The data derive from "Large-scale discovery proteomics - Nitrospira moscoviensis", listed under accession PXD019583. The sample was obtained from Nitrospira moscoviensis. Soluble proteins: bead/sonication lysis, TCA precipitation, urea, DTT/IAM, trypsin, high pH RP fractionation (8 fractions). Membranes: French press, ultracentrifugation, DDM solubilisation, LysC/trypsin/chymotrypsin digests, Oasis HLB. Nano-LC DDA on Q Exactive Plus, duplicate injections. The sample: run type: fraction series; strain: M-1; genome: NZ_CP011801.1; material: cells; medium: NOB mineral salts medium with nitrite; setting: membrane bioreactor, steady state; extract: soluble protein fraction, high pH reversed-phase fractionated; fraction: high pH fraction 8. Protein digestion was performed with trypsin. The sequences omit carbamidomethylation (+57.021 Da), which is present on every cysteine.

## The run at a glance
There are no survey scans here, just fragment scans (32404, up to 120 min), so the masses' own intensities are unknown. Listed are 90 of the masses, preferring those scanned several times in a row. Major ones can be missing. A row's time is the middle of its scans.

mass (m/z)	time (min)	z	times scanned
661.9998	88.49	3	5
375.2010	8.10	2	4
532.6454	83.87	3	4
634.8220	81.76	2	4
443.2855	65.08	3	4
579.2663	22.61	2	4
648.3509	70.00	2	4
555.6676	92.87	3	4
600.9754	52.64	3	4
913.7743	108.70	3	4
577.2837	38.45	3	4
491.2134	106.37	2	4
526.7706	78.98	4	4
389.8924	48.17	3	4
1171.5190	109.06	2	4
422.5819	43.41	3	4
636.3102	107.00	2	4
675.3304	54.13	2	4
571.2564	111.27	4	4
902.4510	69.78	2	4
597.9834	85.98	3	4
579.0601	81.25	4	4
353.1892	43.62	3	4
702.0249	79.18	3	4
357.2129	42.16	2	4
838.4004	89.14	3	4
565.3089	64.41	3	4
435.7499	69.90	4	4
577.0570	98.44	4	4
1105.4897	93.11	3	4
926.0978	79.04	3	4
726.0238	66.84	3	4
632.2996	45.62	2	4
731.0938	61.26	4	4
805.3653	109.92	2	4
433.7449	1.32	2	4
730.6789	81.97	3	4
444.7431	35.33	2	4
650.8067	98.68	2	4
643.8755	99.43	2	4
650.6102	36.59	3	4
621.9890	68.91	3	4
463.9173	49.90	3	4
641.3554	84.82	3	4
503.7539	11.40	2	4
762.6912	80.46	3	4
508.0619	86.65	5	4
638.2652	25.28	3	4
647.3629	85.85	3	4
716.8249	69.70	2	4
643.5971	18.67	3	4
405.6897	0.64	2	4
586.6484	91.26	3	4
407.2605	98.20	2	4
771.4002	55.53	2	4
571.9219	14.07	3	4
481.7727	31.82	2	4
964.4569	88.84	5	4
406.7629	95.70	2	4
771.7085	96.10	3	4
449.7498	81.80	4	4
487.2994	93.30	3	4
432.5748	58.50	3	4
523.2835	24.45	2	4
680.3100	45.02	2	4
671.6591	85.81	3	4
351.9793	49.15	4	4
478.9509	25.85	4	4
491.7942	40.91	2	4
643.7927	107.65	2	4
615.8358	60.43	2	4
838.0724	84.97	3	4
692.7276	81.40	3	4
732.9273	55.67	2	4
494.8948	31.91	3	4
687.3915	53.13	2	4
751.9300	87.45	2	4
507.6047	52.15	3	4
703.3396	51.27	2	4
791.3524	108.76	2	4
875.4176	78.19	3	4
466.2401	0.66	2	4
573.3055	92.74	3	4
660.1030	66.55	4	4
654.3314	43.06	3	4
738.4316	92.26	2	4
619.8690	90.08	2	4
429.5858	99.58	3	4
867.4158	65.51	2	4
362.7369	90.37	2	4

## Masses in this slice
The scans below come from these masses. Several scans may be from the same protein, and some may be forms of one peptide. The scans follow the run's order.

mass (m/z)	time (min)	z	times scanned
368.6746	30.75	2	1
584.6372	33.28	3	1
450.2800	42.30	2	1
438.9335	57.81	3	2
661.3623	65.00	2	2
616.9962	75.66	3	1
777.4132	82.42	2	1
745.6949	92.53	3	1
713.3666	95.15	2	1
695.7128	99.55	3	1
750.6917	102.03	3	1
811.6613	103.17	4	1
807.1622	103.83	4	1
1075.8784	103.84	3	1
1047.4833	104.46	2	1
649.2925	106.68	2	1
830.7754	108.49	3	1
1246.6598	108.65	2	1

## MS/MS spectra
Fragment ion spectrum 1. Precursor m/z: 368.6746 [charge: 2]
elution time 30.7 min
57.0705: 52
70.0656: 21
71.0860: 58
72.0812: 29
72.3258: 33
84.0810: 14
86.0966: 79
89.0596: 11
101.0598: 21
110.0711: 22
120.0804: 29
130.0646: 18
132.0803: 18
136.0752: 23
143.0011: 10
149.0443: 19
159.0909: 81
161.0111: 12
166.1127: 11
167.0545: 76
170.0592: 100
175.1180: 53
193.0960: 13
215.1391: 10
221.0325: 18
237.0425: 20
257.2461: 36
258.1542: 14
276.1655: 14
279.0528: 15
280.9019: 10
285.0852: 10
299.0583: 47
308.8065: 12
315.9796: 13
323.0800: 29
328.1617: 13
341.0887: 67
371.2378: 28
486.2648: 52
Plausible peptides: no reliable match

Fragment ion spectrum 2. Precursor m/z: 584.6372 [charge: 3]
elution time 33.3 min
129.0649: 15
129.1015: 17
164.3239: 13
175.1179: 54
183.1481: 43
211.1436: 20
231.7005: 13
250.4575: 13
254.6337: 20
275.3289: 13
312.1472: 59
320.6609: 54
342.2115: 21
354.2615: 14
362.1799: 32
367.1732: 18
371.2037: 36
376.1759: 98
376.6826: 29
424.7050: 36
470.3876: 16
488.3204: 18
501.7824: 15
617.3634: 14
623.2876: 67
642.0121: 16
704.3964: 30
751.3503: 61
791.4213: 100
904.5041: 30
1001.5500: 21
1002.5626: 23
Plausible peptides:
1) RVDHDQPLSSEVLTR (99%)
Source protein: Putative Deoxyhypusine synthase (NITMOv2_4302, A0A0K2GII3)
Explained peaks:
m/z 175.1179: y1
m/z 488.3204: y4
m/z 617.3634: y5
m/z 704.3964: y6
m/z 791.4213: y7
m/z 904.5041: y8
m/z 1001.5500: y9
m/z 371.2037: b3
m/z 254.6337: b4 2+
m/z 623.2876: b5
m/z 312.1472: b5 2+
m/z 751.3503: b6
m/z 376.1759: b6 2+
m/z 424.7050: b7 2+
m/z 367.1732: b6-H2O 2+
m/z 183.1481: internal-PL-CO
m/z 211.1436: internal-PL

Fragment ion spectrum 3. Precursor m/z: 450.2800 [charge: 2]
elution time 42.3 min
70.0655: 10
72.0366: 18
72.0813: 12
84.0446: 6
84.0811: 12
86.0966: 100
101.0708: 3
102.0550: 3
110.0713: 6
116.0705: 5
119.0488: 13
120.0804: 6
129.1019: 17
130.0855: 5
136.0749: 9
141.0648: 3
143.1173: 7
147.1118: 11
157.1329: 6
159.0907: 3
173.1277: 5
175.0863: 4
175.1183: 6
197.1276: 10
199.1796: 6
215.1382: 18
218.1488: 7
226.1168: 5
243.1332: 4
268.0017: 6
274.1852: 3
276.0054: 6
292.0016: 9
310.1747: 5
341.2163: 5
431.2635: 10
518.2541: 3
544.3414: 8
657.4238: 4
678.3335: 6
Plausible peptides:
1) ELLINVAK (95%)
2) ELLLNVAK (5%)
Source protein: Oxygen sensor histidine kinase NreB (NITMOv2_2678, A0A0K2GDQ6)
Explained peaks for the leading candidate:
m/z 147.1118: y1
m/z 218.1488: y2
m/z 431.2635: y4
m/z 544.3414: y5
m/z 657.4238: y6
m/z 243.1332: b2
m/z 129.1019: y1-H2O
m/z 130.0855: y1-NH3
m/z 102.0550: a1
m/z 215.1382: a2
m/z 341.2163: internal-LIN
m/z 72.0813: Imm-V
m/z 84.0446: Imm-E-H2O
m/z 84.0811: Imm-K-NH3
m/z 86.0966: Imm-L/I

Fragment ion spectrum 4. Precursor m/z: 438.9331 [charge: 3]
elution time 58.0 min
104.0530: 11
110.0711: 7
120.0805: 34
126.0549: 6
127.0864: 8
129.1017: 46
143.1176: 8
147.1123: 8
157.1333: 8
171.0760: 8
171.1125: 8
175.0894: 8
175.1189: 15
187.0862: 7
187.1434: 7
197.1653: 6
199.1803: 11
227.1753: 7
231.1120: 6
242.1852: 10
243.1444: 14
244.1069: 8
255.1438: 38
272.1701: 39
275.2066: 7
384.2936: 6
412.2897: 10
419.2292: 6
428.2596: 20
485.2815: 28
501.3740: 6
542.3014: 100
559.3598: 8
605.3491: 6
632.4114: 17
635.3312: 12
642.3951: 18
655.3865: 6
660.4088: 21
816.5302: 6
Plausible peptides:
1) KLGIFTIGGGVPR (99%)
Source protein: Putative Deoxyhypusine synthase (NITMOv2_4302, A0A0K2GII3)
Explained peaks:
m/z 175.1189: y1
m/z 272.1701: y2
m/z 428.2596: y4
m/z 485.2815: y5
m/z 243.1444: y5 2+
m/z 542.3014: y6
m/z 655.3865: y7
m/z 242.1852: b2
m/z 412.2897: b4
m/z 559.3598: b5
m/z 660.4088: b6
m/z 255.1438: y2-NH3
m/z 642.3951: b6-H2O
m/z 384.2936: a4
m/z 632.4114: a6
m/z 143.1176: internal-LG-CO
m/z 171.1125: internal-LG
m/z 419.2292: internal-GIFT
m/z 120.0805: Imm-F

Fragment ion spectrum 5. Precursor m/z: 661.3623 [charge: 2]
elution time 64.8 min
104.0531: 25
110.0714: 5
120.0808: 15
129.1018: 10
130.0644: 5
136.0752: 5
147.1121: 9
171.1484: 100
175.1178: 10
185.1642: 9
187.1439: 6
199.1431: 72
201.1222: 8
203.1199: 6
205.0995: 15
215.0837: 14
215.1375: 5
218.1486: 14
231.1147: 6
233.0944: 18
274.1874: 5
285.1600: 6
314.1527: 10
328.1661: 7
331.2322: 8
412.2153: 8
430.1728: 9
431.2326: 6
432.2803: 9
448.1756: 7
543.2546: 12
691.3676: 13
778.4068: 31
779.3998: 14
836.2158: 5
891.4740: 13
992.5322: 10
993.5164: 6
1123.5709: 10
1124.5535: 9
Plausible peptides:
1) VVMTLSGAMTIAK (99%)
Source protein: Putative Deoxyhypusine synthase (NITMOv2_4302, A0A0K2GII3)
Explained peaks:
m/z 147.1121: y1
m/z 218.1486: y2
m/z 331.2322: y3
m/z 432.2803: y4
m/z 691.3676: y7
m/z 778.4068: y8
m/z 992.5322: y10
m/z 1123.5709: y11
m/z 199.1431: b2
m/z 431.2326: b4
m/z 129.1018: y1-H2O
m/z 201.1222: y2-NH3
m/z 171.1484: a2
m/z 187.1439: internal-TL-CO
m/z 203.1199: internal-VM-CO
m/z 205.0995: internal-MT-CO
m/z 215.0837: internal-MT-H2O
m/z 215.1375: internal-TL
m/z 231.1147: internal-VM
m/z 233.0944: internal-MT
m/z 104.0531: Imm-M

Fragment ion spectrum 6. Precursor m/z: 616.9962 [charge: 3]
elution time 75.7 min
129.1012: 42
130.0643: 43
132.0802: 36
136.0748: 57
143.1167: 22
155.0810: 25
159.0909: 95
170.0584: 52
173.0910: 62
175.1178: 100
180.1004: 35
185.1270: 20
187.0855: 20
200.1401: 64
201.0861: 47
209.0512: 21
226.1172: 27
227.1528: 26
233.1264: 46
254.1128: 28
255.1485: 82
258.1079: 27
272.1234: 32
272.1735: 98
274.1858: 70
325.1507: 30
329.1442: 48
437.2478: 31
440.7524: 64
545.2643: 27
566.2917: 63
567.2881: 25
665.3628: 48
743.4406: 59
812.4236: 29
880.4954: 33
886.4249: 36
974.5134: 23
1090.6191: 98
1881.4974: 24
Plausible peptides:
1) WLAEQMPLHGLAVEVR (90%)
Source protein: Oxygen sensor histidine kinase NreB (NITMOv2_2678, A0A0K2GDQ6)
Explained peaks:
m/z 175.1178: y1
m/z 274.1858: y2
m/z 743.4406: y7
m/z 880.4954: y8
m/z 440.7524: y8 2+
m/z 1090.6191: y10
m/z 545.2643: b9-NH3 2+
m/z 272.1735: a2
m/z 329.1442: internal-AEQ
m/z 159.0909: Imm-W

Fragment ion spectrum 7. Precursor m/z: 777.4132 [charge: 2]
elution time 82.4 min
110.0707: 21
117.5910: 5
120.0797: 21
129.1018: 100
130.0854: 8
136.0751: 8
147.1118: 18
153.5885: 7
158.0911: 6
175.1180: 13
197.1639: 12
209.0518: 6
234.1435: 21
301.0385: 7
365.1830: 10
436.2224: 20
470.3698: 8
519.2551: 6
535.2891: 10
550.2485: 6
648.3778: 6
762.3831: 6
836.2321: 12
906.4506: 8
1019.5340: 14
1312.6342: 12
Plausible peptides:
1) KISSFDDLLVAMSK (99%)
Source protein: Putative Deoxyhypusine synthase (NITMOv2_4302, A0A0K2GII3)
Explained peaks:
m/z 147.1118: y1
m/z 234.1435: y2
m/z 365.1830: y3
m/z 436.2224: y4
m/z 535.2891: y5
m/z 1312.6342: y12
m/z 906.4506: b8
m/z 1019.5340: b9
m/z 129.1018: y1-H2O
m/z 130.0854: y1-NH3
m/z 120.0797: Imm-F

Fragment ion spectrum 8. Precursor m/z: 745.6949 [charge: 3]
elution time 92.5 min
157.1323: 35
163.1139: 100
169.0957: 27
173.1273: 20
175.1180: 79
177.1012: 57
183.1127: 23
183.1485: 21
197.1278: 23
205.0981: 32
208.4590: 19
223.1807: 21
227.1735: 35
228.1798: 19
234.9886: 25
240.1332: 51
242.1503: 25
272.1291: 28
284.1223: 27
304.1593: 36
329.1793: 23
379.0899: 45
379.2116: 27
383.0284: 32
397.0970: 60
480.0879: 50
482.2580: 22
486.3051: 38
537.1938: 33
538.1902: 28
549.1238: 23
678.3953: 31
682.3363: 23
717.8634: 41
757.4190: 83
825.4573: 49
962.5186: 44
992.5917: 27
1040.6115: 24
Plausible peptides:
1) GFDPAALEAASGGEHFGLFSVR (90%)
Source protein: Oxygen sensor histidine kinase NreB (NITMOv2_2678, A0A0K2GDQ6)
Explained peaks:
m/z 175.1180: y1
m/z 678.3953: y6
m/z 825.4573: y7
m/z 962.5186: y8
m/z 682.3363: y13 2+
m/z 717.8634: y14 2+
m/z 205.0981: b2
m/z 177.1012: a2
m/z 240.1332: internal-PAA
m/z 284.1223: internal-DPA
m/z 482.2580: internal-PAALE

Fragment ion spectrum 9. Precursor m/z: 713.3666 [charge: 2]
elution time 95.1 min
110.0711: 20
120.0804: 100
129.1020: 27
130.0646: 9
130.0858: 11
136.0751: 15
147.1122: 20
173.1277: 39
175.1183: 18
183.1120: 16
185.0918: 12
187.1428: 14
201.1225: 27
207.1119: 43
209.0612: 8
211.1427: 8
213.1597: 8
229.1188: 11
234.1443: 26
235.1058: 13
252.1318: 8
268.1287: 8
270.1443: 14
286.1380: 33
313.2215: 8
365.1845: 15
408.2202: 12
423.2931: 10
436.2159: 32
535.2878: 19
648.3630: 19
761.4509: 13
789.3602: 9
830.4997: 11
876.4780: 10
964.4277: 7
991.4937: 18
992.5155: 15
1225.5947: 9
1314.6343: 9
Compared with scan 7, the neutral mass is about 128.09 Da lighter. Recurring here: that scan's y1, y2, y3, y4 and y5.
Plausible peptides:
1) ISSFDDLLVAMSK (99%)
Source protein: Putative Deoxyhypusine synthase (NITMOv2_4302, A0A0K2GII3)
Explained peaks:
m/z 147.1122: y1
m/z 234.1443: y2
m/z 365.1845: y3
m/z 436.2159: y4
m/z 535.2878: y5
m/z 648.3630: y6
m/z 761.4509: y7
m/z 876.4780: y8
m/z 991.4937: y9
m/z 1225.5947: y11
m/z 201.1225: b2
m/z 129.1020: y1-H2O
m/z 130.0858: y1-NH3
m/z 183.1120: b2-H2O
m/z 270.1443: b3-H2O
m/z 173.1277: a2
m/z 207.1119: internal-SF-CO
m/z 213.1597: internal-LV
m/z 235.1058: internal-SF
m/z 120.0804: Imm-F

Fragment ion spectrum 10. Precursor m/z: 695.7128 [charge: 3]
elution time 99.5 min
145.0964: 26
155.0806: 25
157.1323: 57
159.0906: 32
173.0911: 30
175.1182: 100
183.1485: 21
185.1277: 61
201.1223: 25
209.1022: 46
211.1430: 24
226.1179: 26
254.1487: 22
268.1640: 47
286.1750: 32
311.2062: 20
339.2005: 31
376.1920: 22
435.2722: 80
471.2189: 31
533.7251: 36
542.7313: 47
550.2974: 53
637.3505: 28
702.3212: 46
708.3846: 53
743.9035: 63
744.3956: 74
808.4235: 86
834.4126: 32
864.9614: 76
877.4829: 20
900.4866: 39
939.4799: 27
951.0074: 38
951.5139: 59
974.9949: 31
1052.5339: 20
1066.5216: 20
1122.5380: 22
Plausible peptides:
1) LATALEAAAPLREIDDLFR (99%)
Source protein: Oxygen sensor histidine kinase NreB (NITMOv2_2678, A0A0K2GDQ6)
Explained peaks:
m/z 175.1182: y1
m/z 435.2722: y3
m/z 550.2974: y4
m/z 637.3505: y10 2+
m/z 708.3846: y12 2+
m/z 743.9035: y13 2+
m/z 808.4235: y14 2+
m/z 864.9614: y15 2+
m/z 900.4866: y16 2+
m/z 951.0074: y17 2+
m/z 185.1277: b2
m/z 286.1750: b3
m/z 268.1640: b3-H2O
m/z 339.2005: b4-H2O
m/z 157.1323: a2
m/z 145.0964: internal-AT-CO
m/z 155.0806: internal-AT-H2O
m/z 173.0911: internal-AT
m/z 183.1485: internal-PL-CO
m/z 211.1430: internal-PL
m/z 951.5139: y17 2+ iso1

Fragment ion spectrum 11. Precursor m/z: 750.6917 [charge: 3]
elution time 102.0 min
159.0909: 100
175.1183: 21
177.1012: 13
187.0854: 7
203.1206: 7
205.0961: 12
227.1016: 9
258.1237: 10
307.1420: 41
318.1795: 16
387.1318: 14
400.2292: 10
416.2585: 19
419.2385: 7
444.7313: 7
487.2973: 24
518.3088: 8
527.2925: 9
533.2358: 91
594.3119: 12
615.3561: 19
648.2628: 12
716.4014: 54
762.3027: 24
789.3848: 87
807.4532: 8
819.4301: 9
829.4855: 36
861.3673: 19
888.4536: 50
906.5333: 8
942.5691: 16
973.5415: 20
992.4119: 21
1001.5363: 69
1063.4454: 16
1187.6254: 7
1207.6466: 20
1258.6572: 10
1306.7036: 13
Plausible peptides:
1) RLGEAFDVLWAMVNDPECK (99%)
Source protein: Putative Deoxyhypusine synthase (NITMOv2_4302, A0A0K2GII3)
Explained peaks:
m/z 307.1420: y2
m/z 533.2358: y4
m/z 648.2628: y5
m/z 762.3027: y6
m/z 861.3673: y7
m/z 992.4119: y8
m/z 1063.4454: y9
m/z 527.2925: b5
m/z 789.3848: b7
m/z 888.4536: b8
m/z 444.7313: b8 2+
m/z 1001.5363: b9
m/z 1187.6254: b10
m/z 594.3119: b10 2+
m/z 1258.6572: b11
m/z 973.5415: a9
m/z 227.1016: internal-PE
m/z 258.1237: internal-WA
m/z 387.1318: internal-PEC
m/z 159.0909: Imm-W
Likely also present: GFLAPLHAVVSDVILTQAGLAR (3+, m/z 750.10): y1 175.1183, b2 205.0961, b3 318.1795, y4 416.2585, y5 487.2973, y6 615.3561, y7 716.4014, b8 807.4532, y8 829.4855, y9 942.5691, b12 1207.6466, b13 1306.7036

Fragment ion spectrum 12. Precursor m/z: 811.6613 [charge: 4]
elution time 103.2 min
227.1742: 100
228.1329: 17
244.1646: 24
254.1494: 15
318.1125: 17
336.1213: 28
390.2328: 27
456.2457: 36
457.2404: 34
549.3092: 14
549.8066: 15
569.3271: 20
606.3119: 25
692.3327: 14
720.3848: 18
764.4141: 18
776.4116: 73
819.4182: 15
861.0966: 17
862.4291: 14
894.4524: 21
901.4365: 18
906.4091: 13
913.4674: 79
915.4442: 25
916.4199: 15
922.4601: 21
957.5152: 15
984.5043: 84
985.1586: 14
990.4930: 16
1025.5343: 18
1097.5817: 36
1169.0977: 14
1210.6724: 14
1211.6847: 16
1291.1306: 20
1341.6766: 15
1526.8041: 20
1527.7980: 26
Plausible peptides:
1) IISTM[+15.9949]VDEGMVHCIISTGALIAHGLSESVGK picked at isotope +2 (85%)
Source protein: Putative Deoxyhypusine synthase (NITMOv2_4302, A0A0K2GII3)
Explained peaks:
m/z 390.2328: y4
m/z 606.3119: y6
m/z 776.4116: y8
m/z 913.4674: y9
m/z 457.2404: y9 2+
m/z 984.5043: y10
m/z 1097.5817: y11
m/z 1210.6724: y12
m/z 720.3848: y15 2+
m/z 1526.8041: y16
m/z 1025.5343: y20 2+
m/z 1169.0977: y23 2+
m/z 1291.1306: y25 2+
m/z 861.0966: y25 3+
m/z 227.1742: b2
m/z 318.1125: internal-EGM
m/z 336.1213: internal-STM[+15.9949]
m/z 1211.6847: y12 iso1
m/z 1527.7980: y16 iso1

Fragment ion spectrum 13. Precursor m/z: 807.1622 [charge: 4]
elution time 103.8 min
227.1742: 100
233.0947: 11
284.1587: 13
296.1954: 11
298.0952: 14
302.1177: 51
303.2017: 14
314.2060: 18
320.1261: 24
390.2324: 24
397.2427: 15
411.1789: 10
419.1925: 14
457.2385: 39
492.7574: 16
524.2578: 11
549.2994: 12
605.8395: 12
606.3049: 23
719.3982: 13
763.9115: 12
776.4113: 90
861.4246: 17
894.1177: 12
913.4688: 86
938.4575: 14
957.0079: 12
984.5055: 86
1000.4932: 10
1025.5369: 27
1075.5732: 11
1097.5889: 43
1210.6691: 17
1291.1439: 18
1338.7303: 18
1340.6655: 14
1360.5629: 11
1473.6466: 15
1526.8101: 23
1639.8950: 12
Plausible peptides:
1) IISTMVDEGMVHCIISTGALIAHGLSESVGK (99%)
Source protein: Putative Deoxyhypusine synthase (NITMOv2_4302, A0A0K2GII3)
Explained peaks:
m/z 303.2017: y3
m/z 390.2324: y4
m/z 606.3049: y6
m/z 776.4113: y8
m/z 913.4688: y9
m/z 457.2385: y9 2+
m/z 984.5055: y10
m/z 492.7574: y10 2+
m/z 1097.5889: y11
m/z 549.2994: y11 2+
m/z 1210.6691: y12
m/z 605.8395: y12 2+
m/z 1338.7303: y14
m/z 1526.8101: y16
m/z 763.9115: y16 2+
m/z 1639.8950: y17
m/z 957.0079: y19 2+
m/z 1025.5369: y20 2+
m/z 1291.1439: y25 2+
m/z 1340.6655: y26 2+
m/z 894.1177: y26 3+
m/z 1000.4932: y29 3+
m/z 227.1742: b2
m/z 314.2060: b3
m/z 1473.6466: b13
m/z 296.1954: b3-H2O
m/z 397.2427: b4-H2O
m/z 233.0947: internal-TM
m/z 298.0952: internal-HC
m/z 302.1177: internal-STM-H2O
m/z 320.1261: internal-STM
m/z 411.1789: internal-HCI
m/z 419.1925: internal-STMV

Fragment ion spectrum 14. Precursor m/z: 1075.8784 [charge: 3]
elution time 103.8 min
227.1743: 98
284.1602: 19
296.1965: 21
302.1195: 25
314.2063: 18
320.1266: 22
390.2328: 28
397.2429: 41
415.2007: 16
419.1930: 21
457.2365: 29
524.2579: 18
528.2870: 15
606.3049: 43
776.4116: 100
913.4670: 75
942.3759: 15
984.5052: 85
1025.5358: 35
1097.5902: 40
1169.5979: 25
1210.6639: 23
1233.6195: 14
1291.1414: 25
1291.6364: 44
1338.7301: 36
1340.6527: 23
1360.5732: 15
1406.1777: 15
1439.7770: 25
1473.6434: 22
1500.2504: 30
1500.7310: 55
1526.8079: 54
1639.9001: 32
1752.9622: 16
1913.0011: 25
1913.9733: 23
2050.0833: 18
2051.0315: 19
Same neutral mass as scan 13, at another charge and at about the same time. The peaks in common include that scan's y10, y11, y12, y14, y16, y17, y20 2+ and y25 2+.
Plausible peptides:
1) IISTMVDEGMVHCIISTGALIAHGLSESVGK (99%)
Source protein: Putative Deoxyhypusine synthase (NITMOv2_4302, A0A0K2GII3)
Explained peaks:
m/z 390.2328: y4
m/z 606.3049: y6
m/z 776.4116: y8
m/z 913.4670: y9
m/z 457.2365: y9 2+
m/z 984.5052: y10
m/z 1097.5902: y11
m/z 1210.6639: y12
m/z 1338.7301: y14
m/z 1439.7770: y15
m/z 1526.8079: y16
m/z 1639.9001: y17
m/z 1752.9622: y18
m/z 1913.0011: y19
m/z 2050.0833: y20
m/z 1025.5358: y20 2+
m/z 1233.6195: y24 2+
m/z 1291.1414: y25 2+
m/z 1406.1777: y27 2+
m/z 227.1743: b2
m/z 314.2063: b3
m/z 1473.6434: b13
m/z 296.1965: b3-H2O
m/z 397.2429: b4-H2O
m/z 528.2870: b5-H2O
m/z 320.1266: internal-STM
m/z 419.1930: internal-STMV
m/z 524.2579: internal-HCII
m/z 1291.6364: y25 2+ iso1

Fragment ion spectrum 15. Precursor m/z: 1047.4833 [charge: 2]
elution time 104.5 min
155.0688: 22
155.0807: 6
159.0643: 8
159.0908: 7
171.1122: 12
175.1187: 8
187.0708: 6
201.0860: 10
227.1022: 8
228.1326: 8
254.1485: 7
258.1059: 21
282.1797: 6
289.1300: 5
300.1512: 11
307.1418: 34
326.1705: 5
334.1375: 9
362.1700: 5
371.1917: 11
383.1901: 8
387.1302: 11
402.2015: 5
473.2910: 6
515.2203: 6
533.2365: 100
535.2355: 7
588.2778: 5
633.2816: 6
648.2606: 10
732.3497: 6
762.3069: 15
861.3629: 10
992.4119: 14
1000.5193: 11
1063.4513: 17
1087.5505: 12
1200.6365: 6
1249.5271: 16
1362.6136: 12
Relative to scan 11, this peptide measures about 156.10 Da lighter. The peaks in common include scan 11's y2, y4, y5, y6, y7, y8 and y9. Moved by the same mass: that scan's b5 to 371.1917 (b4 here), b7 to 633.2816 (b6 here), b8 to 732.3497 (b7 here).
Plausible peptides:
1) LGEAFDVLWAMVNDPECK (99%)
Source protein: Putative Deoxyhypusine synthase (NITMOv2_4302, A0A0K2GII3)
Explained peaks:
m/z 307.1418: y2
m/z 533.2365: y4
m/z 648.2606: y5
m/z 762.3069: y6
m/z 861.3629: y7
m/z 992.4119: y8
m/z 1063.4513: y9
m/z 1249.5271: y10
m/z 1362.6136: y11
m/z 171.1122: b2
m/z 300.1512: b3
m/z 371.1917: b4
m/z 633.2816: b6
m/z 732.3497: b7
m/z 289.1300: y2-H2O
m/z 515.2203: y4-H2O
m/z 187.0708: internal-GE
m/z 201.0860: internal-EA
m/z 227.1022: internal-PE
m/z 258.1059: internal-GEA
m/z 334.1375: internal-AFD
m/z 362.1700: internal-FDV
m/z 387.1302: internal-PEC
m/z 159.0908: Imm-W

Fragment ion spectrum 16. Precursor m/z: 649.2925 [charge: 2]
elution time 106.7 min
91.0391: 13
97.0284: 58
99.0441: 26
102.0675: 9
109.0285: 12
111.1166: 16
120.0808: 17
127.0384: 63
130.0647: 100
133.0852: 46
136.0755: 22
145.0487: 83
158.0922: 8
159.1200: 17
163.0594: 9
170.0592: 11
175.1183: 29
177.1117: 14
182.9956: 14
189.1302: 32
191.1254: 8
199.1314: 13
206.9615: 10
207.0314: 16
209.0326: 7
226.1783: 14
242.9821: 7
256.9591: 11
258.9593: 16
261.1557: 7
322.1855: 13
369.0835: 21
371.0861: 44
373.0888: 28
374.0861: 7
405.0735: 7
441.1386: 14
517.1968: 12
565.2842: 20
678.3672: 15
Plausible peptides:
1) NGADDFLM[+15.9949]KDR (40%)
Source protein: Oxygen sensor histidine kinase NreB (NITMOv2_2678, A0A0K2GDQ6), if the peptide is right
Explained peaks:
m/z 175.1183: y1
m/z 565.2842: y4
m/z 678.3672: y5
m/z 158.0922: y1-NH3
m/z 120.0808: Imm-F

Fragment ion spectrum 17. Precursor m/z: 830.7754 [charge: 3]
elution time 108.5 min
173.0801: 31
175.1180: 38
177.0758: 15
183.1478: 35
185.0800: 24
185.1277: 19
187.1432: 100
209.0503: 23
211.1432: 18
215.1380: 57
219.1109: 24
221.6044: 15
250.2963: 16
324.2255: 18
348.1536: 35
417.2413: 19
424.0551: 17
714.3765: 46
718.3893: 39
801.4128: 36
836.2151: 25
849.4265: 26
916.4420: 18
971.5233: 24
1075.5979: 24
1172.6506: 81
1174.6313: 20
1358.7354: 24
Plausible peptides:
1) FAEVLSDATVVWPLLMMGLLER (90%)
Source protein: Putative Deoxyhypusine synthase (NITMOv2_4302, A0A0K2GII3)
Explained peaks:
m/z 175.1180: y1
m/z 417.2413: y3
m/z 718.3893: y6
m/z 849.4265: y7
m/z 1075.5979: y9
m/z 1172.6506: y10
m/z 1358.7354: y11
m/z 219.1109: b2
m/z 348.1536: b3
m/z 916.4420: b9-H2O
m/z 324.2255: internal-PLL

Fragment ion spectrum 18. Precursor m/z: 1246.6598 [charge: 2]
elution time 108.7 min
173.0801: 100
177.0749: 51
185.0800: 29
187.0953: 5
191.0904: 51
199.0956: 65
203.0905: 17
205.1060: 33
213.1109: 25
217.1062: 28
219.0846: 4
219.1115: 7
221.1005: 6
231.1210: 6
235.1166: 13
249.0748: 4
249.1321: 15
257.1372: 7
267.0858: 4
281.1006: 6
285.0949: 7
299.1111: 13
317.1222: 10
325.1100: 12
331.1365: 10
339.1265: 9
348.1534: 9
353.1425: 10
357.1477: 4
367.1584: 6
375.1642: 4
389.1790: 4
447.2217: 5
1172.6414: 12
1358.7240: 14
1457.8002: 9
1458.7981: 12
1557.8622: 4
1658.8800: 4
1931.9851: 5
Plausible peptides:
1) FAEVLSDATVVWPLLMMGLLER picked at isotope +2 (80%)
Source protein: Putative Deoxyhypusine synthase (NITMOv2_4302, A0A0K2GII3), if the peptide is right
Explained peaks:
m/z 1172.6414: y10
m/z 1358.7240: y11
m/z 1457.8002: y12
m/z 219.1115: b2
m/z 348.1534: b3
m/z 447.2217: b4
m/z 1458.7981: y12 iso1

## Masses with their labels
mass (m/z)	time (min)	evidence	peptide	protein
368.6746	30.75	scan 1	unassigned	-
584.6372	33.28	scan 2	RVDHDQPLSSEVLTR	Putative Deoxyhypusine synthase (A0A0K2GII3)
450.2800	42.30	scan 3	ELLINVAK	Oxygen sensor histidine kinase NreB (A0A0K2GDQ6)
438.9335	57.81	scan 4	KLGIFTIGGGVPR	Putative Deoxyhypusine synthase (A0A0K2GII3)
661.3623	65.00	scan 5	VVMTLSGAMTIAK	Putative Deoxyhypusine synthase (A0A0K2GII3)
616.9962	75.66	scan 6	WLAEQMPLHGLAVEVR	Oxygen sensor histidine kinase NreB (A0A0K2GDQ6)
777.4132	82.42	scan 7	KISSFDDLLVAMSK	Putative Deoxyhypusine synthase (A0A0K2GII3)
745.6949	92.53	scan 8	GFDPAALEAASGGEHFGLFSVR	Oxygen sensor histidine kinase NreB (A0A0K2GDQ6)
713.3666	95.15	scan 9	ISSFDDLLVAMSK	Putative Deoxyhypusine synthase (A0A0K2GII3)
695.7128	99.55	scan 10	LATALEAAAPLREIDDLFR	Oxygen sensor histidine kinase NreB (A0A0K2GDQ6)
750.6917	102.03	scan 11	RLGEAFDVLWAMVNDPECK	Putative Deoxyhypusine synthase (A0A0K2GII3)
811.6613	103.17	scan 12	IISTM[+15.9949]VDEGMVHCIISTGALIAHGLSESVGK picked at isotope +2	Putative Deoxyhypusine synthase (A0A0K2GII3)
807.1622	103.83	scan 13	IISTMVDEGMVHCIISTGALIAHGLSESVGK	Putative Deoxyhypusine synthase (A0A0K2GII3)
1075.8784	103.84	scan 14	IISTMVDEGMVHCIISTGALIAHGLSESVGK	Putative Deoxyhypusine synthase (A0A0K2GII3)
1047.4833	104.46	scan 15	LGEAFDVLWAMVNDPECK	Putative Deoxyhypusine synthase (A0A0K2GII3)
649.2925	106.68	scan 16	NGADDFLM[+15.9949]KDR (only a guess)	Oxygen sensor histidine kinase NreB (A0A0K2GDQ6), if the peptide is right
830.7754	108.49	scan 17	FAEVLSDATVVWPLLMMGLLER	Putative Deoxyhypusine synthase (A0A0K2GII3)
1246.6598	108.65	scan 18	FAEVLSDATVVWPLLMMGLLER picked at isotope +2 (uncertain)	Putative Deoxyhypusine synthase (A0A0K2GII3), if the peptide is right

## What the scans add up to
- Scans 2, 4, 5, 7, 9, 11, 12, 13, 14, 15 and 17: 9 peptides of Putative Deoxyhypusine synthase (NITMOv2_4302, A0A0K2GII3). These scans cover residues 24-37, 44-75, 79-109, 154-168, 261-273 and 338-359 of its 368 residues. Scan 18 may belong here too.
- Scans 3, 6, 8 and 10: 4 peptides of Oxygen sensor histidine kinase NreB (NITMOv2_2678, A0A0K2GDQ6). These scans cover residues 194-212, 241-256, 278-285 and 314-335 of its 365 residues. Scan 16 may belong here too.